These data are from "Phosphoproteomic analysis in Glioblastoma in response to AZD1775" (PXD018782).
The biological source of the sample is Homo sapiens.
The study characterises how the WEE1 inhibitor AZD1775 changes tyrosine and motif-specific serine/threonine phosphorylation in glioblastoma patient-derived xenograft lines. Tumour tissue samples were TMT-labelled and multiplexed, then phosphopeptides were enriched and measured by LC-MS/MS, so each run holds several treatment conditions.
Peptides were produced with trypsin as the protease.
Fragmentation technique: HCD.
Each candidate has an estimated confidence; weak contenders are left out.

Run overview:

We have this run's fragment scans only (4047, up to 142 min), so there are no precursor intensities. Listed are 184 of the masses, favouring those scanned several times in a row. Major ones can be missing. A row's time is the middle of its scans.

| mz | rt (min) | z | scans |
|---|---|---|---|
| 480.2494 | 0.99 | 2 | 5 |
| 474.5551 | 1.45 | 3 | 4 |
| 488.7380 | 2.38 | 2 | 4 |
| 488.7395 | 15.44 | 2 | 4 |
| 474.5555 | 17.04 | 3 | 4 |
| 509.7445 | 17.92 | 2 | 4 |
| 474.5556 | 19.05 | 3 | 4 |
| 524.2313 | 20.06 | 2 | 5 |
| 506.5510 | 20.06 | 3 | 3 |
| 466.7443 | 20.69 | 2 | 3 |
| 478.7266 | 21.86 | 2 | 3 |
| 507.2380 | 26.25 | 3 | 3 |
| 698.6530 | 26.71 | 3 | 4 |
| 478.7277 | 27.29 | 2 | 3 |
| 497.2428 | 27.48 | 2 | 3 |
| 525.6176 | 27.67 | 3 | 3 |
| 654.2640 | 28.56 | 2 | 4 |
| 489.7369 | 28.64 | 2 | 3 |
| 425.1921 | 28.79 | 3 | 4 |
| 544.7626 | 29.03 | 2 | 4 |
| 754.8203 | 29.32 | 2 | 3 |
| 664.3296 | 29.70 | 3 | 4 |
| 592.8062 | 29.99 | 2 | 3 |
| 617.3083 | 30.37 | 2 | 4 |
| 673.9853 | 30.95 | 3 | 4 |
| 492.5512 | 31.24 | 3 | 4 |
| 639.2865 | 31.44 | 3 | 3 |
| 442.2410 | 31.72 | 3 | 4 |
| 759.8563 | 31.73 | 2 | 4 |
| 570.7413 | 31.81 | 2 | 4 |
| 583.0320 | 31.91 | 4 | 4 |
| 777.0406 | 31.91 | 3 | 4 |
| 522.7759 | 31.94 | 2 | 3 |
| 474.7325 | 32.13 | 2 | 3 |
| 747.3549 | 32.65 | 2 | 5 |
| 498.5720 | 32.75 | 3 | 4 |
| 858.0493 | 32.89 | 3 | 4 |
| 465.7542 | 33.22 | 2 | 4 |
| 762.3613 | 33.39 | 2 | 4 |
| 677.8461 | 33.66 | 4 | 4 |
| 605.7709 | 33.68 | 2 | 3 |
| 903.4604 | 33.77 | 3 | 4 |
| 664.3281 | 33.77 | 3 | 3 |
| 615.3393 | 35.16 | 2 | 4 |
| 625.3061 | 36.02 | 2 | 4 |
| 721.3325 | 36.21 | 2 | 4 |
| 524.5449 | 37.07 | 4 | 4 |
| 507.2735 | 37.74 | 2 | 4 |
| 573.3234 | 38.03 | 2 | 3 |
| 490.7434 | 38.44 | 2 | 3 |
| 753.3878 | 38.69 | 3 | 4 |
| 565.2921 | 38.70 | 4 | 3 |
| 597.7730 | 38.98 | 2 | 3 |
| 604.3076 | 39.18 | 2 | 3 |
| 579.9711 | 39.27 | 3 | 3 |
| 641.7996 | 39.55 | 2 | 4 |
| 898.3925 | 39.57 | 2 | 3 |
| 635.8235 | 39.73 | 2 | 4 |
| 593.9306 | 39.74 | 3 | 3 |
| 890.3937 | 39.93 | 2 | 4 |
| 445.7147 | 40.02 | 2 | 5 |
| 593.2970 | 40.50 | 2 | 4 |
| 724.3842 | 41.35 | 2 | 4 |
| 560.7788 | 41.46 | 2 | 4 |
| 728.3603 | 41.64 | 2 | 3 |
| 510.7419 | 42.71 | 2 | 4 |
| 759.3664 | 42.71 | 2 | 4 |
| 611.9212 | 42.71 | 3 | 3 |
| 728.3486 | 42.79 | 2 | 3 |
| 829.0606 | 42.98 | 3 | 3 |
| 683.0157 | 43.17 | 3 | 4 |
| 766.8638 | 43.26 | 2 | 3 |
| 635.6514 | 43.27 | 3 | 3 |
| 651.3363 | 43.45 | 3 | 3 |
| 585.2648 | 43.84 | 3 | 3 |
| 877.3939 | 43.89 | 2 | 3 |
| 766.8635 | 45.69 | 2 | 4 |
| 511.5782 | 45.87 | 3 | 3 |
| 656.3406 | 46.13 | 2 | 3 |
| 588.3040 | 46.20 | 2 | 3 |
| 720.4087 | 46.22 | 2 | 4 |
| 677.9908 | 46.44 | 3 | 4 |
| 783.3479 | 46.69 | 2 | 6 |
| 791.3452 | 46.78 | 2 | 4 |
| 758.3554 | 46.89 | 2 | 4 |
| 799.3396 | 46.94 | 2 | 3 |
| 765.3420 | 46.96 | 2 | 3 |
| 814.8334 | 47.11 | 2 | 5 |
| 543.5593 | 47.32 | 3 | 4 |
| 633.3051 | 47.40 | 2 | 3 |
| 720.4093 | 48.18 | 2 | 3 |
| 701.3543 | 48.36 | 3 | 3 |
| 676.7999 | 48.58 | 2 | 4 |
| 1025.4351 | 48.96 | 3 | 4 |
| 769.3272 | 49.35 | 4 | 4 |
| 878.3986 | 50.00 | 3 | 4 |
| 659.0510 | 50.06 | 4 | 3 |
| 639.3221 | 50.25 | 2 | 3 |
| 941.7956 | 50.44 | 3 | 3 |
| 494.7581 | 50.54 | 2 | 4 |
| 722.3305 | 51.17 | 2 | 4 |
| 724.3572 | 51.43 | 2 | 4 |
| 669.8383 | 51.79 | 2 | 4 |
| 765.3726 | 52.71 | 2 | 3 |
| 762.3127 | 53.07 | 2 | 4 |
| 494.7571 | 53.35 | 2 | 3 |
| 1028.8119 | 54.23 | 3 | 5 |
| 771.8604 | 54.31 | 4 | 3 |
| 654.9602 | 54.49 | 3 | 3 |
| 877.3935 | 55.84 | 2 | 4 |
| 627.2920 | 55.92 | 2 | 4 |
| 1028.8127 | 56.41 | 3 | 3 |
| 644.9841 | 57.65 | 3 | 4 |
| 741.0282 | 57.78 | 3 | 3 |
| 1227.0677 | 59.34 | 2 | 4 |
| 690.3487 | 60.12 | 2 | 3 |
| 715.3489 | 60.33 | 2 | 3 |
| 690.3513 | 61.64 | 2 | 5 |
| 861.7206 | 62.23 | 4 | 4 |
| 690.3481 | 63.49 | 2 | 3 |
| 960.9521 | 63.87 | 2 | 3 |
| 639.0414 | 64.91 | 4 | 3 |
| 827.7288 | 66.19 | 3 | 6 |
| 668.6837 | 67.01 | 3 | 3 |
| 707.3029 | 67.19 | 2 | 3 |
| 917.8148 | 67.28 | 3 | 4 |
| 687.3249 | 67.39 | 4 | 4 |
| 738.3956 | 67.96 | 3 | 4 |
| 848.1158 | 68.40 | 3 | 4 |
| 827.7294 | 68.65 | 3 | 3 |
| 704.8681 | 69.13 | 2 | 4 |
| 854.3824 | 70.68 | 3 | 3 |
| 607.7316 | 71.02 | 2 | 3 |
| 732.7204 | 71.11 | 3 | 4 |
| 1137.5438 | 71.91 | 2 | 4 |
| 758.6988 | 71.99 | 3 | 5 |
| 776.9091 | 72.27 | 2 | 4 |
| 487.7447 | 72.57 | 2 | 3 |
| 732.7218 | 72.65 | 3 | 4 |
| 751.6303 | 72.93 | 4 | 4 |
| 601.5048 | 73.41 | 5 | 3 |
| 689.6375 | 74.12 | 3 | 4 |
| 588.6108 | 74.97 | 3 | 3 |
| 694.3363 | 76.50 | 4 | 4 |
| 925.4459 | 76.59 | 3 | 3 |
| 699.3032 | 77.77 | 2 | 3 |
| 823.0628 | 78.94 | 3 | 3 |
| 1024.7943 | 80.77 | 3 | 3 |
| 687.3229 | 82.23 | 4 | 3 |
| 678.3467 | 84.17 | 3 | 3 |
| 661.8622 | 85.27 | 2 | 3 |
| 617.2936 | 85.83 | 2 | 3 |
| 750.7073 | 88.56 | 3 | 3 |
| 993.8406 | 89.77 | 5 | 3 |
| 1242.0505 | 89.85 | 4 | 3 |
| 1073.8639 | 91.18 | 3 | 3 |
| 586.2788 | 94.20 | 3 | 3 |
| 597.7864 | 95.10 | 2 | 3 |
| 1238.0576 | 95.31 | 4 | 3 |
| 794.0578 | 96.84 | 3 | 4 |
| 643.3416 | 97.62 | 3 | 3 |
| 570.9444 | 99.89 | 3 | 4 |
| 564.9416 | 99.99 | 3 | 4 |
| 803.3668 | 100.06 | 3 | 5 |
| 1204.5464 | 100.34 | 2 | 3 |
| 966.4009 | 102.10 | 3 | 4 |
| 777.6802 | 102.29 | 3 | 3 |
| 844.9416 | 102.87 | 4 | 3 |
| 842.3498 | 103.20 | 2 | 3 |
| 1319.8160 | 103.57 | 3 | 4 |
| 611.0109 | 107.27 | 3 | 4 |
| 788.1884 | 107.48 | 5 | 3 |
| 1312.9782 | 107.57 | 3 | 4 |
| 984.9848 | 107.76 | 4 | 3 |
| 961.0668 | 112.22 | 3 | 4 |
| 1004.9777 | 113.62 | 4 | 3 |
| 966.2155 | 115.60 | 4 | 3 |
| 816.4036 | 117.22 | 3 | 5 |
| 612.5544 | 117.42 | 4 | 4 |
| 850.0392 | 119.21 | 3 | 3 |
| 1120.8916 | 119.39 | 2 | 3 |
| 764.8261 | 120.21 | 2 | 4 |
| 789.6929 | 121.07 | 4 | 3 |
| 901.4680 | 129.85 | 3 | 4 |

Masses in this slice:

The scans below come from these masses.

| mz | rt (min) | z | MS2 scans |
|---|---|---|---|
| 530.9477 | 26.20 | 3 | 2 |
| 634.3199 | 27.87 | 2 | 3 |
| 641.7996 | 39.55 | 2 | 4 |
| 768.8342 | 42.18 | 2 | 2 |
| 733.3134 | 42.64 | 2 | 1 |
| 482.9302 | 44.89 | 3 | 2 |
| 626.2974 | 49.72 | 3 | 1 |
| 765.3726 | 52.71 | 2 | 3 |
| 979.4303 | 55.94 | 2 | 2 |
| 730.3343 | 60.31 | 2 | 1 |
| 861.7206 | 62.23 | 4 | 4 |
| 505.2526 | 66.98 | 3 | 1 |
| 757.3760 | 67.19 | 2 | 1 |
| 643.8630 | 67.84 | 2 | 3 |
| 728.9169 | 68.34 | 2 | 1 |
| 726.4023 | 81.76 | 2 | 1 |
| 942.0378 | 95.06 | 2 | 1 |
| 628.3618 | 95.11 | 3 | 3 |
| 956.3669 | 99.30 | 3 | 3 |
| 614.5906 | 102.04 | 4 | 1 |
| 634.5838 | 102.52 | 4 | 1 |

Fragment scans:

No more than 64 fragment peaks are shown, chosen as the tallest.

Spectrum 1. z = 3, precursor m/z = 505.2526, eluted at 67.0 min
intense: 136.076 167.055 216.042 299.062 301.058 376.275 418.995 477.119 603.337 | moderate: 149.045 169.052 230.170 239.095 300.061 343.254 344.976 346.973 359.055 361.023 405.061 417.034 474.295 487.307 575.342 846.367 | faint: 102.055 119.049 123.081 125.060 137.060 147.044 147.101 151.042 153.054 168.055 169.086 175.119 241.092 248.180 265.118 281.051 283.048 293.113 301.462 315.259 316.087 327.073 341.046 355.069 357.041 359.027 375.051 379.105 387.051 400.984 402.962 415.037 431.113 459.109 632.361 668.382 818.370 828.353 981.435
Peak labels: 102.055 [imm(E)] | 136.076 [imm(Y)] | 216.042 [imm(Y(ph))] | 230.170 [whole tag] | 315.259 [a1] | 343.254 [b1] | 376.275 [y1] | 474.295 [b2] | 487.307 [y2-H2O] | 575.342 [a3] | 603.337 [b3] | 668.382 [y3] | 818.370 [a4] | 828.353 [b4-H2O] | 846.367 [b4]
ID: [+229.1629]-IMEY[+79.9663]YEK[+229.1629]
Confidence: 0.98

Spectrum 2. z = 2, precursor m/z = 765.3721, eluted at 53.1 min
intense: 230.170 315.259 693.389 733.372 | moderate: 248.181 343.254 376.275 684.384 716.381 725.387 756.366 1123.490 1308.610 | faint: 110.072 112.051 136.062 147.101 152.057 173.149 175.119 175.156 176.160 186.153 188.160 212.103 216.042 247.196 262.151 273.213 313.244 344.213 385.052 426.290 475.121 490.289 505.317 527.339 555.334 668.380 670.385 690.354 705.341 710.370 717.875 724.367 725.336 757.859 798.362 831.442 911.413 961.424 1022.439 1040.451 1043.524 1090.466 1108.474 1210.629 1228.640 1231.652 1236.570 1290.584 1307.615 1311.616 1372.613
Against scan 1, this peptide measures about 15.99 Da heavier. Shared peaks include that scan's b1, y1 and y3. Shifted by that mass: that scan's b2 to 490.289.
Peak labels: 216.042 [imm(Y(ph))] | 230.170 [whole tag] | 315.259 [a1] | 343.254 [b1] | 376.275 [y1] | 426.290 [b2-CH4SO] | 490.289 [b2] | 505.317 [y2] | 555.334 [b3-CH4SO] | 668.380 [y3] | 716.381 [parent-H3PO4^2] | 733.372 [parent-CH4SO^2] | 756.366 [parent-H2O^2] | 798.362 [b4-CH4SO] | 911.413 [y4] | 961.424 [b5-CH4SO] | 1022.439 [y5-H2O] | 1040.451 [y5] | 1090.466 [b6-CH4SO] | 1123.490 [y6-CH4SO]
ID: [+229.1629]-IM[+15.9949]EY[+79.9663]YEK[+229.1629]
Confidence: 0.98

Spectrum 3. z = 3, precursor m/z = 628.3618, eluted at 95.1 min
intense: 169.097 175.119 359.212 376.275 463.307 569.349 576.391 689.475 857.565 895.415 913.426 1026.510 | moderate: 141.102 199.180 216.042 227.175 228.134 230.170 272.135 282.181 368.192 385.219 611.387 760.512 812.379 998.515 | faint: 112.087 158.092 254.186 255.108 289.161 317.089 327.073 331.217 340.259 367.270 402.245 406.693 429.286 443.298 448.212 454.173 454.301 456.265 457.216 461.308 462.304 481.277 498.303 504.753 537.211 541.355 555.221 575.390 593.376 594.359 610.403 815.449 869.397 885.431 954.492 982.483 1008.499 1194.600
Peak labels: 141.102 [PA-CO internal] | 169.097 [PA internal] | 199.180 [II-CO internal] | 216.042 [imm(Y(ph))] | 227.175 [II internal] | 230.170 [whole tag] | 282.181 [LPA internal] | 331.217 [a1] | 359.212 [b1] | 376.275 [y1] | 429.286 [y6^2] | 454.173 [PIY[+79.9663] internal] | 456.265 [b2] | 463.307 [y2] | 541.355 [a3] | 555.221 [PIY[+79.9663]T internal] | 569.349 [b3] | 576.391 [y3] | 689.475 [y4] | 760.512 [y5] | 812.379 [b4] | 857.565 [y6] | 885.431 [a5] | 895.415 [b5-H2O] | 913.426 [b5] | 998.515 [a6] | 1008.499 [b6-H2O] | 1026.510 [b6] | 1194.600 [b8]
ID: [+229.1629]-EPIY[+79.9663]TLPAIISK[+229.1629]
Confidence: 0.99

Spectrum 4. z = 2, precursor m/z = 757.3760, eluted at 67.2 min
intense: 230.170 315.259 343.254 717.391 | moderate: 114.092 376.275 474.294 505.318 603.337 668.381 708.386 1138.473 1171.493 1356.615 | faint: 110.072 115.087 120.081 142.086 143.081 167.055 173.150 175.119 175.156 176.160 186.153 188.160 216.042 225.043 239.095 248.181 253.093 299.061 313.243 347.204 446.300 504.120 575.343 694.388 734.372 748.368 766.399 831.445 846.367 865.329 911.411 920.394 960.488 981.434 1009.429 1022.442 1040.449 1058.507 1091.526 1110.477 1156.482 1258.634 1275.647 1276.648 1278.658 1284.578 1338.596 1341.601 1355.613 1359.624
Same neutral mass as scan 1, at another charge and at about the same time. The peaks in common include that scan's b1, b2, b3, b4, y1 and y3.
Peak labels: 216.042 [imm(Y(ph))] | 230.170 [whole tag] | 315.259 [a1] | 343.254 [b1] | 376.275 [y1] | 446.300 [a2] | 474.294 [b2] | 504.120 [MEY[+79.9663] internal] | 505.318 [y2] | 575.343 [a3] | 603.337 [b3] | 668.381 [y3] | 708.386 [parent-H3PO4^2] | 748.368 [parent-H2O^2] | 846.367 [b4] | 911.411 [y4] | 981.434 [a5] | 1009.429 [b5] | 1022.442 [y5-H2O] | 1040.449 [y5] | 1110.477 [a6] | 1138.473 [b6] | 1171.493 [y6]
ID: [+229.1629]-IMEY[+79.9663]YEK[+229.1629]
Confidence: 0.98

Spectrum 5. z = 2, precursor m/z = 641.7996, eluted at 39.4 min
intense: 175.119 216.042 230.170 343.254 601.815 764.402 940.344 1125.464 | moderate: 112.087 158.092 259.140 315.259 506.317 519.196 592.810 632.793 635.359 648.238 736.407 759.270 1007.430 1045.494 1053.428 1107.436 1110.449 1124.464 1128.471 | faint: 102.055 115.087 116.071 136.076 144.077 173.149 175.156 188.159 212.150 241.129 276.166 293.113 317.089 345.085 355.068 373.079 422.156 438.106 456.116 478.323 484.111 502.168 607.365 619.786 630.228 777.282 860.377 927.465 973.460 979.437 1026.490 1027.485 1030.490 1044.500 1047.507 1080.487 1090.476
Peak labels: 102.055 [imm(E)] | 112.087 [imm(R-NH3)] | 136.076 [imm(Y)] | 158.092 [y1-NH3] | 175.119 [y1] | 216.042 [imm(Y(ph))] | 230.170 [whole tag] | 259.140 [y2-NH3] | 276.166 [y2] | 293.113 [YE internal] | 315.259 [a1] | 317.089 [Y[+79.9663]T-CO internal] | 343.254 [b1] | 345.085 [Y[+79.9663]T internal] | 355.068 [EY[+79.9663]-H2O internal] | 373.079 [EY[+79.9663] internal] | 422.156 [YEE internal] | 478.323 [a2] | 502.168 [y3-NH3] | 506.317 [b2] | 519.196 [y3] | 592.810 [parent-H3PO4^2] | 607.365 [a3] | 630.228 [y4-H2O] | 632.793 [parent-H2O^2] | 635.359 [b3] | 648.238 [y4] | 736.407 [a4] | 759.270 [y5-H2O] | 764.402 [b4] | 777.282 [y5] | 940.344 [y6] | 979.437 [a5] | 1007.430 [b5] | 1090.476 [b6-H2O]
ID: [+229.1629]-LYEEY[+79.9663]TR
Confidence: 0.99

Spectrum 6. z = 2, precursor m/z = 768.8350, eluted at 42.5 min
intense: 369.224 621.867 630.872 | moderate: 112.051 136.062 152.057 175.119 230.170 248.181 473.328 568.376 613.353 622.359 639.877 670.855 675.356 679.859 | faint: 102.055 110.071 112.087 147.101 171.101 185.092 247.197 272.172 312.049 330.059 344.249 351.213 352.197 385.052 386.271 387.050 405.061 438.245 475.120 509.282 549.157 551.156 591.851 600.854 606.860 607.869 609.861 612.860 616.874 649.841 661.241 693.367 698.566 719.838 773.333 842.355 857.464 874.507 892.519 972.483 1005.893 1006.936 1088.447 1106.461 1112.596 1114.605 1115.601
Peak labels: none
ID: not identified

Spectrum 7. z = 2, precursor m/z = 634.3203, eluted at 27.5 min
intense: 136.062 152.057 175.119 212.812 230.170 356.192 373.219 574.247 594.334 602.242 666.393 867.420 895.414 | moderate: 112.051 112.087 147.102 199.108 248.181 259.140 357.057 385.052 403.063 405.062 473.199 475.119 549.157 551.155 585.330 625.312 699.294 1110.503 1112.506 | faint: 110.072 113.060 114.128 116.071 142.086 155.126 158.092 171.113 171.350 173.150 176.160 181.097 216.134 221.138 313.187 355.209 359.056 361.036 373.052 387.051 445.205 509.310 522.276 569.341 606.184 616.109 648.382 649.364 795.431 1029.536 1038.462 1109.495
Peak labels: 112.087 [imm(R-NH3)] | 158.092 [y1-NH3] | 171.113 [PT-CO internal] | 175.119 [y1] | 181.097 [PT-H2O internal] | 199.108 [PT internal] | 230.170 [whole tag] | 259.140 [y2-NH3] | 355.209 [y3-H2O] | 356.192 [y3-NH3] | 373.219 [y3] | 445.205 [a1] | 473.199 [b1] | 569.341 [y5] | 574.247 [a2] | 585.330 [parent-H3PO4^2] | 602.242 [b2] | 625.312 [parent-H2O^2] | 648.382 [y6-H2O] | 649.364 [y6-NH3] | 666.393 [y6] | 699.294 [b3] | 795.431 [y7] | 867.420 [a5] | 895.414 [b5]
ID: [+229.1629]-Y[+79.9663]EPPVPTR
Confidence: 0.99

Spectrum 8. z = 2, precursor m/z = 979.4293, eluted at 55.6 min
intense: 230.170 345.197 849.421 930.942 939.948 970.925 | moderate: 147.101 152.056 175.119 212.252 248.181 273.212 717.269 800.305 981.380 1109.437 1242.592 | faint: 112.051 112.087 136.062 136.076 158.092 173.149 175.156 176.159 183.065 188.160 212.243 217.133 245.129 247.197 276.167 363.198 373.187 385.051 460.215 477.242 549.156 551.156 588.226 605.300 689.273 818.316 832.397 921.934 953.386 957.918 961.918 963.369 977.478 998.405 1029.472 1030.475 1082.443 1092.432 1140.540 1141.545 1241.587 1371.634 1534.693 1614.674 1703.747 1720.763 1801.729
Peak labels: 112.087 [imm(R-NH3)] | 136.076 [imm(Y)] | 158.092 [y1-NH3] | 175.119 [y1] | 230.170 [whole tag] | 276.167 [y2] | 345.197 [b1] | 363.198 [y3] | 373.187 [QPF internal] | 460.215 [y4-NH3] | 477.242 [y4] | 588.226 [b2] | 605.300 [y5] | 689.273 [a3] | 717.269 [b3] | 800.305 [b4-H2O] | 818.316 [b4] | 832.397 [y7-NH3] | 849.421 [y7] | 953.386 [a5] | 963.369 [b5-H2O] | 970.925 [parent-NH3^2] | 977.478 [y8] | 981.380 [b5] | 1109.437 [b6] | 1140.540 [y9] | 1241.587 [y10] | 1242.592 [y10 M+1]
ID: [+229.1629]-DY[+79.9663]ETYQPFQNSTR
Confidence: 0.99

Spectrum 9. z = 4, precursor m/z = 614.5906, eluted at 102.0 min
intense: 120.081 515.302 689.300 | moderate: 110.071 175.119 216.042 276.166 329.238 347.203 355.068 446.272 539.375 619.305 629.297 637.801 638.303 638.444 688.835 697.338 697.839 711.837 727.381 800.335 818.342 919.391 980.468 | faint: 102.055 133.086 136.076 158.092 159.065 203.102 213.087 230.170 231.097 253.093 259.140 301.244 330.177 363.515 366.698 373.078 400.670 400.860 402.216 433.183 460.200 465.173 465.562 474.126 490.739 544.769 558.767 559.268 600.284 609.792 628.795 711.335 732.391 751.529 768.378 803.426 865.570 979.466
Peak labels: 136.076 [imm(Y)] | 216.042 [imm(Y(ph))] | 230.170 [whole tag] | 301.244 [a1] | 329.238 [b1] | 366.698 [y3^2] | 402.216 [y4^2] | 539.375 [b3] | 619.305 [y2] | 638.444 [b4] | 732.391 [y3] | 751.529 [b5] | 803.426 [y4] | 865.570 [b6]
ID: [+229.1629]-VPIVINPNAYDNLAIY[+79.9663]K[+229.1629]
Confidence: 0.99

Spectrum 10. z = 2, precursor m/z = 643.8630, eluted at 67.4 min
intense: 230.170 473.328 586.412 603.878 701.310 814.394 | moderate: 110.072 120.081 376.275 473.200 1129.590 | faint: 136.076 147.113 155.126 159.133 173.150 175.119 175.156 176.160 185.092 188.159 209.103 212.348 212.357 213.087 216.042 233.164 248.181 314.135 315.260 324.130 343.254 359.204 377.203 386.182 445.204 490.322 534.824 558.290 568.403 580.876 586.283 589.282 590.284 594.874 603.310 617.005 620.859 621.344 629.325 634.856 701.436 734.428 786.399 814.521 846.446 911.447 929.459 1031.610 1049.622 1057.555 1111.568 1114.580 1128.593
Peak labels: none
ID: no confident match

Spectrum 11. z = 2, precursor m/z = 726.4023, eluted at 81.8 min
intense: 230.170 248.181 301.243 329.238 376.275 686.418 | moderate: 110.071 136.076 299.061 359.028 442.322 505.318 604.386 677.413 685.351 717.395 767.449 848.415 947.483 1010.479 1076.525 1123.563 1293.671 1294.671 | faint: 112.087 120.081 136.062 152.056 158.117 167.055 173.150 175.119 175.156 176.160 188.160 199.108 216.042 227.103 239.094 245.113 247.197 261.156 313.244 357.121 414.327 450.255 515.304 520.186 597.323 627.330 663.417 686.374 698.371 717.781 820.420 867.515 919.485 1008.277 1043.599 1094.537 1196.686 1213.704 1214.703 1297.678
Peak labels: 136.076 [imm(Y)] | 216.042 [imm(Y(ph))] | 230.170 [whole tag] | 301.243 [a1] | 329.238 [b1] | 376.275 [y1] | 414.327 [a2] | 442.322 [b2] | 505.318 [y2] | 520.186 [LY[+79.9663]Y internal] | 604.386 [y3] | 677.413 [parent-H3PO4^2] | 685.351 [b3] | 717.395 [parent-H2O^2] | 767.449 [y4] | 820.420 [a4] | 848.415 [b4] | 919.485 [a5] | 947.483 [b5] | 1010.479 [y5] | 1076.525 [b6] | 1123.563 [y6]
ID: [+229.1629]-VLY[+79.9663]YVEK[+229.1629]
Confidence: 0.99

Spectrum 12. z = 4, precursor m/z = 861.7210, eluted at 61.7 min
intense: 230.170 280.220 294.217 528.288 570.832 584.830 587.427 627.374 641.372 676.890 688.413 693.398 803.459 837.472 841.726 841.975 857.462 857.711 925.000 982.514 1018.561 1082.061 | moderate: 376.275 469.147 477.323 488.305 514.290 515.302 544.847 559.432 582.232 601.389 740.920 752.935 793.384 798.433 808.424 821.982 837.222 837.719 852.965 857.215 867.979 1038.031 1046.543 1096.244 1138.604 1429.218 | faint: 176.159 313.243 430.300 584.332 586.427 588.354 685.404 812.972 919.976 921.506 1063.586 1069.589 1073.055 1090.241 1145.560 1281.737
Peak labels: 230.170 [whole tag] | 294.217 [b1^2] | 376.275 [y1] | 469.147 [PY[+79.9663]Q internal] | 477.323 [y2] | 528.288 [b4^2] | 559.432 [a1] | 582.232 [PY[+79.9663]QL internal] | 584.830 [b5^2] | 587.427 [b1] | 588.354 [y3-H2O] | 641.372 [b6^2] | 676.890 [b7^2] | 685.404 [TEK[+229.1629]P internal] | 688.413 [y8^2] | 693.398 [y4] | 740.920 [b8^2] | 752.935 [y9^2] | 798.433 [b9^2] | 803.459 [y10^2] | 808.424 [y5] | 837.222 [parent-H3PO4^4] | 837.472 [parent-H3PO4^4 M+1] | 837.719 [parent-H3PO4^4 M+2] | 857.215 [parent-H2O^4] | 857.462 [parent-NH3^4] | 857.711 [parent-NH3^4 M+1] | 867.979 [y11^2] | 919.976 [b11^2] | 921.506 [y6] | 925.000 [y12^2] | 982.514 [y13^2] | 1018.561 [y7] | 1038.031 [y14-NH3^2] | 1046.543 [y14^2] | 1073.055 [y15-H2O^2] | 1082.061 [y15^2] | 1138.604 [y16^2] | 1281.737 [b6] | 1429.218 [y20^2]
ID: [+229.1629]-K[+229.1629]PY[+79.9663]QLIAQDNETEK[+229.1629]PIDSETK[+229.1629]
Confidence: 0.99

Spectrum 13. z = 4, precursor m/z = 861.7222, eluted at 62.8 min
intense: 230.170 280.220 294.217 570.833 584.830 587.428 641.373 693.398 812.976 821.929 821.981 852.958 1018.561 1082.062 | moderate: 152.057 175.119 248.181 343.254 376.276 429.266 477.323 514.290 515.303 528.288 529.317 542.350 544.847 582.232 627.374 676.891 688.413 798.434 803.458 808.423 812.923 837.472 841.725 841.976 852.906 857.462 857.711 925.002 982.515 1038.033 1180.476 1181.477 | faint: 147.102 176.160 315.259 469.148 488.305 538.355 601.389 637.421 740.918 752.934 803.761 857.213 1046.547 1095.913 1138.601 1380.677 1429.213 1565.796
The same precursor as scan 12. The peaks in common include that scan's y9^2, y10^2, y12^2, y13^2, y14^2, y15^2, y16^2 and y20^2.
Peak labels: 230.170 [whole tag] | 294.217 [b1^2] | 376.276 [y1] | 469.148 [PY[+79.9663]Q internal] | 477.323 [y2] | 528.288 [b4^2] | 582.232 [PY[+79.9663]QL internal] | 584.830 [b5^2] | 587.428 [b1] | 641.373 [b6^2] | 676.891 [b7^2] | 688.413 [y8^2] | 693.398 [y4] | 740.918 [b8^2] | 752.934 [y9^2] | 798.434 [b9^2] | 803.458 [y10^2] | 808.423 [y5] | 857.213 [parent-H2O^4] | 857.462 [parent-NH3^4] | 857.711 [parent-NH3^4 M+1] | 925.002 [y12^2] | 982.515 [y13^2] | 1018.561 [y7] | 1038.033 [y14-NH3^2] | 1046.547 [y14^2] | 1082.062 [y15^2] | 1138.601 [y16^2] | 1429.213 [y20^2]
ID: [+229.1629]-K[+229.1629]PY[+79.9663]QLIAQDNETEK[+229.1629]PIDSETK[+229.1629]
Confidence: 0.99

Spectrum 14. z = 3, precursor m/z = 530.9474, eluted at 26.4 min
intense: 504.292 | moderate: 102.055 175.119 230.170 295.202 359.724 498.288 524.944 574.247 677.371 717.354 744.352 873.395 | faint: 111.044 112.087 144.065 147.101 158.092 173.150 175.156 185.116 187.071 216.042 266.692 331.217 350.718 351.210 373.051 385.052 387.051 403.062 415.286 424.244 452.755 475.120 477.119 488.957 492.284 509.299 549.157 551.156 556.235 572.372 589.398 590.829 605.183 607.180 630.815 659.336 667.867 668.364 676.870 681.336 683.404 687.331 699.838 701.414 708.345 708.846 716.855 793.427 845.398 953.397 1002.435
Peak labels: 102.055 [imm(E)] | 112.087 [imm(R-NH3)] | 158.092 [y1-NH3] | 175.119 [y1] | 187.071 [GE internal] | 216.042 [imm(Y(ph))] | 230.170 [whole tag] | 266.692 [y2^2] | 295.202 [y3^2] | 331.217 [b1] | 350.718 [y4-H2O^2] | 351.210 [y4-NH3^2] | 359.724 [y4^2] | 415.286 [GK[+229.1629] internal] | 424.244 [y5^2] | 452.755 [y6^2] | 498.288 [parent-H3PO4^3] | 509.299 [y7^2] | 524.944 [parent-H2O^3] | 556.235 [b2-H2O] | 572.372 [y3-NH3] | 574.247 [b2] | 589.398 [y3] | 630.815 [y8^2] | 659.336 [a3] | 687.331 [b3] | 701.414 [y4-NH3] | 744.352 [b4] | 845.398 [a5] | 873.395 [b5] | 1002.435 [b6]
ID: [+229.1629]-TY[+79.9663]LGEEGK[+229.1629]R
Confidence: 0.99

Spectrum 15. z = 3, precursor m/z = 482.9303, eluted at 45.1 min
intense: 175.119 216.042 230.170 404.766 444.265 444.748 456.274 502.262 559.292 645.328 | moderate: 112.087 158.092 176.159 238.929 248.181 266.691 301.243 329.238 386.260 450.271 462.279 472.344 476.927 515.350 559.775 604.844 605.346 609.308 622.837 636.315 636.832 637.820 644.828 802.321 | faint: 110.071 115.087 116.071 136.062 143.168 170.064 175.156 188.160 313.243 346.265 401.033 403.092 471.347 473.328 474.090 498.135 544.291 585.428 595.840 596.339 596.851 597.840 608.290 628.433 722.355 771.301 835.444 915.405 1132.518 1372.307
Peak labels: 112.087 [imm(R-NH3)] | 158.092 [y1-NH3] | 175.119 [y1] | 216.042 [imm(Y(ph))] | 230.170 [whole tag] | 266.691 [y2^2] | 301.243 [a1] | 329.238 [b1] | 444.265 [b2] | 444.748 [y4^2] | 450.271 [parent-H3PO4^3] | 471.347 [IK[+229.1629] internal] | 474.090 [DDY[+79.9663] internal] | 476.927 [parent-H2O^3] | 502.262 [y5^2] | 515.350 [y2-NH3] | 559.292 [b3] | 559.775 [y6^2] | 628.433 [y3-NH3] | 636.832 [b6^2] | 802.321 [b4] | 915.405 [b5]
ID: [+229.1629]-VDDY[+79.9663]IK[+229.1629]R
Confidence: 0.99

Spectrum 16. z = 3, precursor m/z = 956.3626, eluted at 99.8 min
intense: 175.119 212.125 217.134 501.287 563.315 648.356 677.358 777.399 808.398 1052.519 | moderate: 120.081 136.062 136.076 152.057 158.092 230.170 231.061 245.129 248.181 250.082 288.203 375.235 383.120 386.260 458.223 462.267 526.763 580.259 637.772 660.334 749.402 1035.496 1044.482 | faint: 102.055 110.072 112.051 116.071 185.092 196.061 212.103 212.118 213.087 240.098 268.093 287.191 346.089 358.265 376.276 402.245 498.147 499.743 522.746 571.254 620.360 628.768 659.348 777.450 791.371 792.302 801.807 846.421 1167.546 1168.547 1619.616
Peak labels: 102.055 [imm(E)] | 120.081 [imm(F)] | 158.092 [y1-NH3] | 175.119 [y1] | 185.092 [DP-CO internal] | 213.087 [DP internal] | 217.134 [PF-CO internal] | 230.170 [whole tag] | 231.061 [DD internal] | 245.129 [PF internal] | 287.191 [b1] | 288.203 [y2] | 346.089 [DDD internal] | 358.265 [a2] | 375.235 [y3] | 386.260 [b2] | 462.267 [y4] | 501.287 [b3] | 526.763 [y9^2] | 563.315 [y5] | 620.360 [a4] | 648.356 [b4] | 659.348 [y6-H2O] | 660.334 [y6-NH3] | 677.358 [y6] | 749.402 [a5] | 777.399 [b5] | 791.371 [y7-NH3] | 808.398 [y7] | 846.421 [b6-H3PO4] | 1035.496 [y9-NH3] | 1052.519 [y9] | 1167.546 [y10] | 1168.547 [y10 M+1]
ID: [+229.1629]-GVDFES[+79.9663]S[+79.9663]EDDDDDPFMNTSSLR
Confidence: 0.99

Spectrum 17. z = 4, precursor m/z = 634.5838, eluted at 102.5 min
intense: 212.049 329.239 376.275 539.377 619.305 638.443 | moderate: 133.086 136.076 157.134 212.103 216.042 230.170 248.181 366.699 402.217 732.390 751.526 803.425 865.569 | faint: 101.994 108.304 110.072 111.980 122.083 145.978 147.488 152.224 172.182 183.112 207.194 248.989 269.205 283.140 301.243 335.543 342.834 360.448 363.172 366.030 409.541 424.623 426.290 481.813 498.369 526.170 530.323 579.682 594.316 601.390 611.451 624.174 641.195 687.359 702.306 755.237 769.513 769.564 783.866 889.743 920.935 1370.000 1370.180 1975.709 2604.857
Relative to scan 9, the neutral mass is about 79.97 Da heavier. The peaks in common include scan 9's b4, b5, b6, y2, y3, y3^2, y4 and y4^2.
Peak labels: 136.076 [imm(Y)] | 212.103 [NP internal] | 216.042 [imm(Y(ph))] | 230.170 [whole tag] | 283.140 [PNA internal] | 301.243 [a1] | 329.239 [b1] | 366.699 [y3^2] | 376.275 [y1] | 402.217 [y4^2] | 426.290 [b2] | 526.170 [PNAY[+79.9663] internal] | 539.377 [b3] | 619.305 [y2] | 638.443 [b4] | 641.195 [PNAY[+79.9663]D internal] | 732.390 [y3] | 751.526 [b5] | 755.237 [PNAY[+79.9663]DN internal] | 803.425 [y4] | 865.569 [b6]
ID: [+229.1629]-VPIVINPNAY[+79.9663]DNLAIY[+79.9663]K[+229.1629]
Confidence: 0.99

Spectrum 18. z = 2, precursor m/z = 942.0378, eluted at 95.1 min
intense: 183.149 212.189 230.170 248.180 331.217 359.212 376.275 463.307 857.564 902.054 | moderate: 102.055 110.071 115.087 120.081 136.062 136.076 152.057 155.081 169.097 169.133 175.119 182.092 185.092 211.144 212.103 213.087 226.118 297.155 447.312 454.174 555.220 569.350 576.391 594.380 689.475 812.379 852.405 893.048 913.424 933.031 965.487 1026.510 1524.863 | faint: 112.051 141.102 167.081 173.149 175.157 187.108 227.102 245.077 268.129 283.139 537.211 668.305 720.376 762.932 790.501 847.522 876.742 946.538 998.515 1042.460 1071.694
The same neutral mass as scan 3, in a different charge state and at about the same time. Recurring here: scan 3's b4, b5, b6, y1, y2, y3, y4 and y6.
Peak labels: 102.055 [imm(E)] | 136.076 [imm(Y)] | 230.170 [whole tag] | 331.217 [a1] | 359.212 [b1] | 376.275 [y1] | 454.174 [PIY[+79.9663] internal] | 463.307 [y2] | 555.220 [PIY[+79.9663]T internal] | 569.350 [b3] | 576.391 [y3] | 668.305 [PIY[+79.9663]TL internal] | 689.475 [y4] | 762.932 [y11^2] | 812.379 [b4] | 857.564 [y6] | 893.048 [parent-H3PO4^2] | 913.424 [b5] | 933.031 [parent-H2O^2] | 998.515 [a6] | 1026.510 [b6] | 1071.694 [y8] | 1524.863 [y11]
ID: [+229.1629]-EPIY[+79.9663]TLPAIISK[+229.1629]
Confidence: 0.99

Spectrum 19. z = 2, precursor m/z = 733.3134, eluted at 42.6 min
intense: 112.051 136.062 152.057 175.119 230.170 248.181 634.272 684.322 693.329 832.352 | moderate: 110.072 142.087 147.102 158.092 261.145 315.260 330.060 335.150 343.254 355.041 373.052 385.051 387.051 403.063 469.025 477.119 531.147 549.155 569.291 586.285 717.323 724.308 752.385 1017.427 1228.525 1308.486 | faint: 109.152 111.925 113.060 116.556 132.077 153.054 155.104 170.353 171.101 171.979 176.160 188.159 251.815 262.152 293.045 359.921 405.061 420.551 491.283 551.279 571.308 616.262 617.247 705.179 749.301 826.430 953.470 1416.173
Peak labels: 158.092 [y1-NH3] | 175.119 [y1] | 230.170 [whole tag] | 315.260 [a1] | 335.150 [y2] | 343.254 [b1] | 586.285 [b2] | 617.247 [y5-NH3] | 634.272 [y5] | 684.322 [parent-H3PO4^2] | 717.323 [b3] | 724.308 [parent-H2O^2] | 749.301 [y6] | 832.352 [b4] | 1017.427 [b6]
ID: [+229.1629]-LY[+79.9663]MDGQNC[+57.0215]R
Confidence: 0.99

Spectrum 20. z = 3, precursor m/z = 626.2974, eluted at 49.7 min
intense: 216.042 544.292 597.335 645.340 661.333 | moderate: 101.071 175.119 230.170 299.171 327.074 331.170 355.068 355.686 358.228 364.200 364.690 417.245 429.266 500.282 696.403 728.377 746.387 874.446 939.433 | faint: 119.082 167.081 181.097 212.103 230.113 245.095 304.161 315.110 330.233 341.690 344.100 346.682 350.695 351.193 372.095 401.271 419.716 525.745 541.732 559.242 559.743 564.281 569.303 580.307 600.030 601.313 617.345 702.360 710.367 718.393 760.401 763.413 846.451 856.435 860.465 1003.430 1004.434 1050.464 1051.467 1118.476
Peak labels: 101.071 [imm(Q)] | 175.119 [y1] | 212.103 [TQ-H2O internal] | 216.042 [imm(Y(ph))] | 230.113 [TQ internal] | 230.170 [whole tag] | 245.095 [PM[+15.9949] internal] | 299.171 [y5-CH4SO^2] | 304.161 [y2] | 330.233 [a1] | 331.170 [y5^2] | 344.100 [QY[+79.9663]-CO internal] | 358.228 [b1] | 372.095 [QY[+79.9663] internal] | 401.271 [a2] | 417.245 [y3] | 429.266 [b2] | 500.282 [y4-CH4SO] | 544.292 [b3] | 564.281 [y4] | 597.335 [y5-CH4SO] | 617.345 [a4] | 645.340 [b4] | 661.333 [y5] | 696.403 [y6-CH4SO] | 718.393 [a5] | 728.377 [b5-H2O] | 746.387 [b5] | 760.401 [y6] | 846.451 [a6] | 856.435 [b6-H2O] | 874.446 [b6] | 939.433 [y7-CH4SO] | 1003.430 [y7] | 1004.434 [y7 M+1]
ID: [+229.1629]-QADTTQY[+79.9663]VPM[+15.9949]LER
Confidence: 0.99

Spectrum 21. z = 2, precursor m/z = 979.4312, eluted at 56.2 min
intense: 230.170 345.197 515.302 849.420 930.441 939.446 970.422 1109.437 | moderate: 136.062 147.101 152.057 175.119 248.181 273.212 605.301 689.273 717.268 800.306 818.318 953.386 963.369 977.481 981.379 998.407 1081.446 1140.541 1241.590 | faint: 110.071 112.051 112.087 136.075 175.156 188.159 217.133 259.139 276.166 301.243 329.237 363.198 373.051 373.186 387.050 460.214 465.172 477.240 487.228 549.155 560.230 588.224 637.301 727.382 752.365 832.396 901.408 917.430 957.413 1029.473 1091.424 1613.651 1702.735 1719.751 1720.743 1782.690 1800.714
Same precursor as scan 8. Shared peaks include that scan's y2, y3, y4, y5, y7, y8, y9 and y10.
Peak labels: 112.087 [imm(R-NH3)] | 136.075 [imm(Y)] | 175.119 [y1] | 230.170 [whole tag] | 259.139 [y2-NH3] | 276.166 [y2] | 345.197 [b1] | 363.198 [y3] | 373.186 [QPF internal] | 460.214 [y4-NH3] | 477.240 [y4] | 487.228 [PFQN internal] | 560.230 [a2] | 588.224 [b2] | 605.301 [y5] | 689.273 [a3] | 717.268 [b3] | 752.365 [y6] | 800.306 [b4-H2O] | 818.318 [b4] | 832.396 [y7-NH3] | 849.420 [y7] | 930.441 [parent-H3PO4^2] | 953.386 [a5] | 963.369 [b5-H2O] | 970.422 [parent-H2O^2] | 977.481 [y8] | 981.379 [b5] | 1081.446 [a6] | 1091.424 [b6-H2O] | 1109.437 [b6] | 1140.541 [y9] | 1241.590 [y10] | 1613.651 [y12]
ID: [+229.1629]-DY[+79.9663]ETYQPFQNSTR
Confidence: 0.99

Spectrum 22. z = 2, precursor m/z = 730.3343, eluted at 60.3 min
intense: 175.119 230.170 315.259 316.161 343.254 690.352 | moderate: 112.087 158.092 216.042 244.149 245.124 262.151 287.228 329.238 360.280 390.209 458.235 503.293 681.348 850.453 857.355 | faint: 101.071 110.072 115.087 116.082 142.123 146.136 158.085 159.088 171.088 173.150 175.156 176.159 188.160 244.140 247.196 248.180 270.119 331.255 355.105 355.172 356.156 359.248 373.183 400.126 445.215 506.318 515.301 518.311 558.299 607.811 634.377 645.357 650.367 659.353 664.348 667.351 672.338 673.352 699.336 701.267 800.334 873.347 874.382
Peak labels: 101.071 [imm(Q)] | 112.087 [imm(R-NH3)] | 158.092 [y1-NH3] | 175.119 [y1] | 216.042 [imm(Y(ph))] | 230.170 [whole tag] | 244.140 [y2-H2O] | 245.124 [y2-NH3] | 262.151 [y2] | 315.259 [a1] | 343.254 [b1] | 373.183 [y3-NH3] | 390.209 [y3] | 503.293 [y4] | 681.348 [parent-H3PO4^2] | 857.355 [y6-NH3] | 874.382 [y6]
ID: [+229.1629]-IY[+79.9663]QY[+79.9663]IQSR
Confidence: 0.99

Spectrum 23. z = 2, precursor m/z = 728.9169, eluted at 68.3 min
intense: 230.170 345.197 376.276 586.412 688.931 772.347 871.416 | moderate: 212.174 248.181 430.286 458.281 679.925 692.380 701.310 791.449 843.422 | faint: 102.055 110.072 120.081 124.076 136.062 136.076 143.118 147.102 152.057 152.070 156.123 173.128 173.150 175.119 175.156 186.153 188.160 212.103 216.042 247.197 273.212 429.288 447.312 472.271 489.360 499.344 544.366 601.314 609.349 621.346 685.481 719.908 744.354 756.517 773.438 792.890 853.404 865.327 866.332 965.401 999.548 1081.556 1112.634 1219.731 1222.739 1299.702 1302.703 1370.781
Peak labels: none
ID: unassigned

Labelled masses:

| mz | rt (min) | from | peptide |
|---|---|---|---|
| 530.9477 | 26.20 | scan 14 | [+229.1629]-TY[+79.9663]LGEEGK[+229.1629]R |
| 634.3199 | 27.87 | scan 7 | [+229.1629]-Y[+79.9663]EPPVPTR |
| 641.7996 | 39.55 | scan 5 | [+229.1629]-LYEEY[+79.9663]TR |
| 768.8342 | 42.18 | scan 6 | unlabelled |
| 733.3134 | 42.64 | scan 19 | [+229.1629]-LY[+79.9663]MDGQNC[+57.0215]R |
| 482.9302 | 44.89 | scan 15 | [+229.1629]-VDDY[+79.9663]IK[+229.1629]R |
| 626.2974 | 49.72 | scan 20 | [+229.1629]-QADTTQY[+79.9663]VPM[+15.9949]LER |
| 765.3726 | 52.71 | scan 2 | [+229.1629]-IM[+15.9949]EY[+79.9663]YEK[+229.1629] |
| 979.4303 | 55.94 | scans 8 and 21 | [+229.1629]-DY[+79.9663]ETYQPFQNSTR |
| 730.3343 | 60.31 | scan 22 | [+229.1629]-IY[+79.9663]QY[+79.9663]IQSR |
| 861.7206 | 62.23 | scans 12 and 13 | [+229.1629]-K[+229.1629]PY[+79.9663]QLIAQDNETEK[+229.1629]PIDSETK[+229.1629] |
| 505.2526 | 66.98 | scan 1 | [+229.1629]-IMEY[+79.9663]YEK[+229.1629] |
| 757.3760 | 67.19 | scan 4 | [+229.1629]-IMEY[+79.9663]YEK[+229.1629] |
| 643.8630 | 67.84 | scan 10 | unlabelled |
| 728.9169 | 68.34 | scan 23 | unlabelled |
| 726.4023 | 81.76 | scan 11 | [+229.1629]-VLY[+79.9663]YVEK[+229.1629] |
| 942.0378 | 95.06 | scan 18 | [+229.1629]-EPIY[+79.9663]TLPAIISK[+229.1629] |
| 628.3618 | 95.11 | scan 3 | [+229.1629]-EPIY[+79.9663]TLPAIISK[+229.1629] |
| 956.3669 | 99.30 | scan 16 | [+229.1629]-GVDFES[+79.9663]S[+79.9663]EDDDDDPFMNTSSLR |
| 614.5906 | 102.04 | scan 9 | [+229.1629]-VPIVINPNAYDNLAIY[+79.9663]K[+229.1629] |
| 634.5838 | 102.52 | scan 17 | [+229.1629]-VPIVINPNAY[+79.9663]DNLAIY[+79.9663]K[+229.1629] |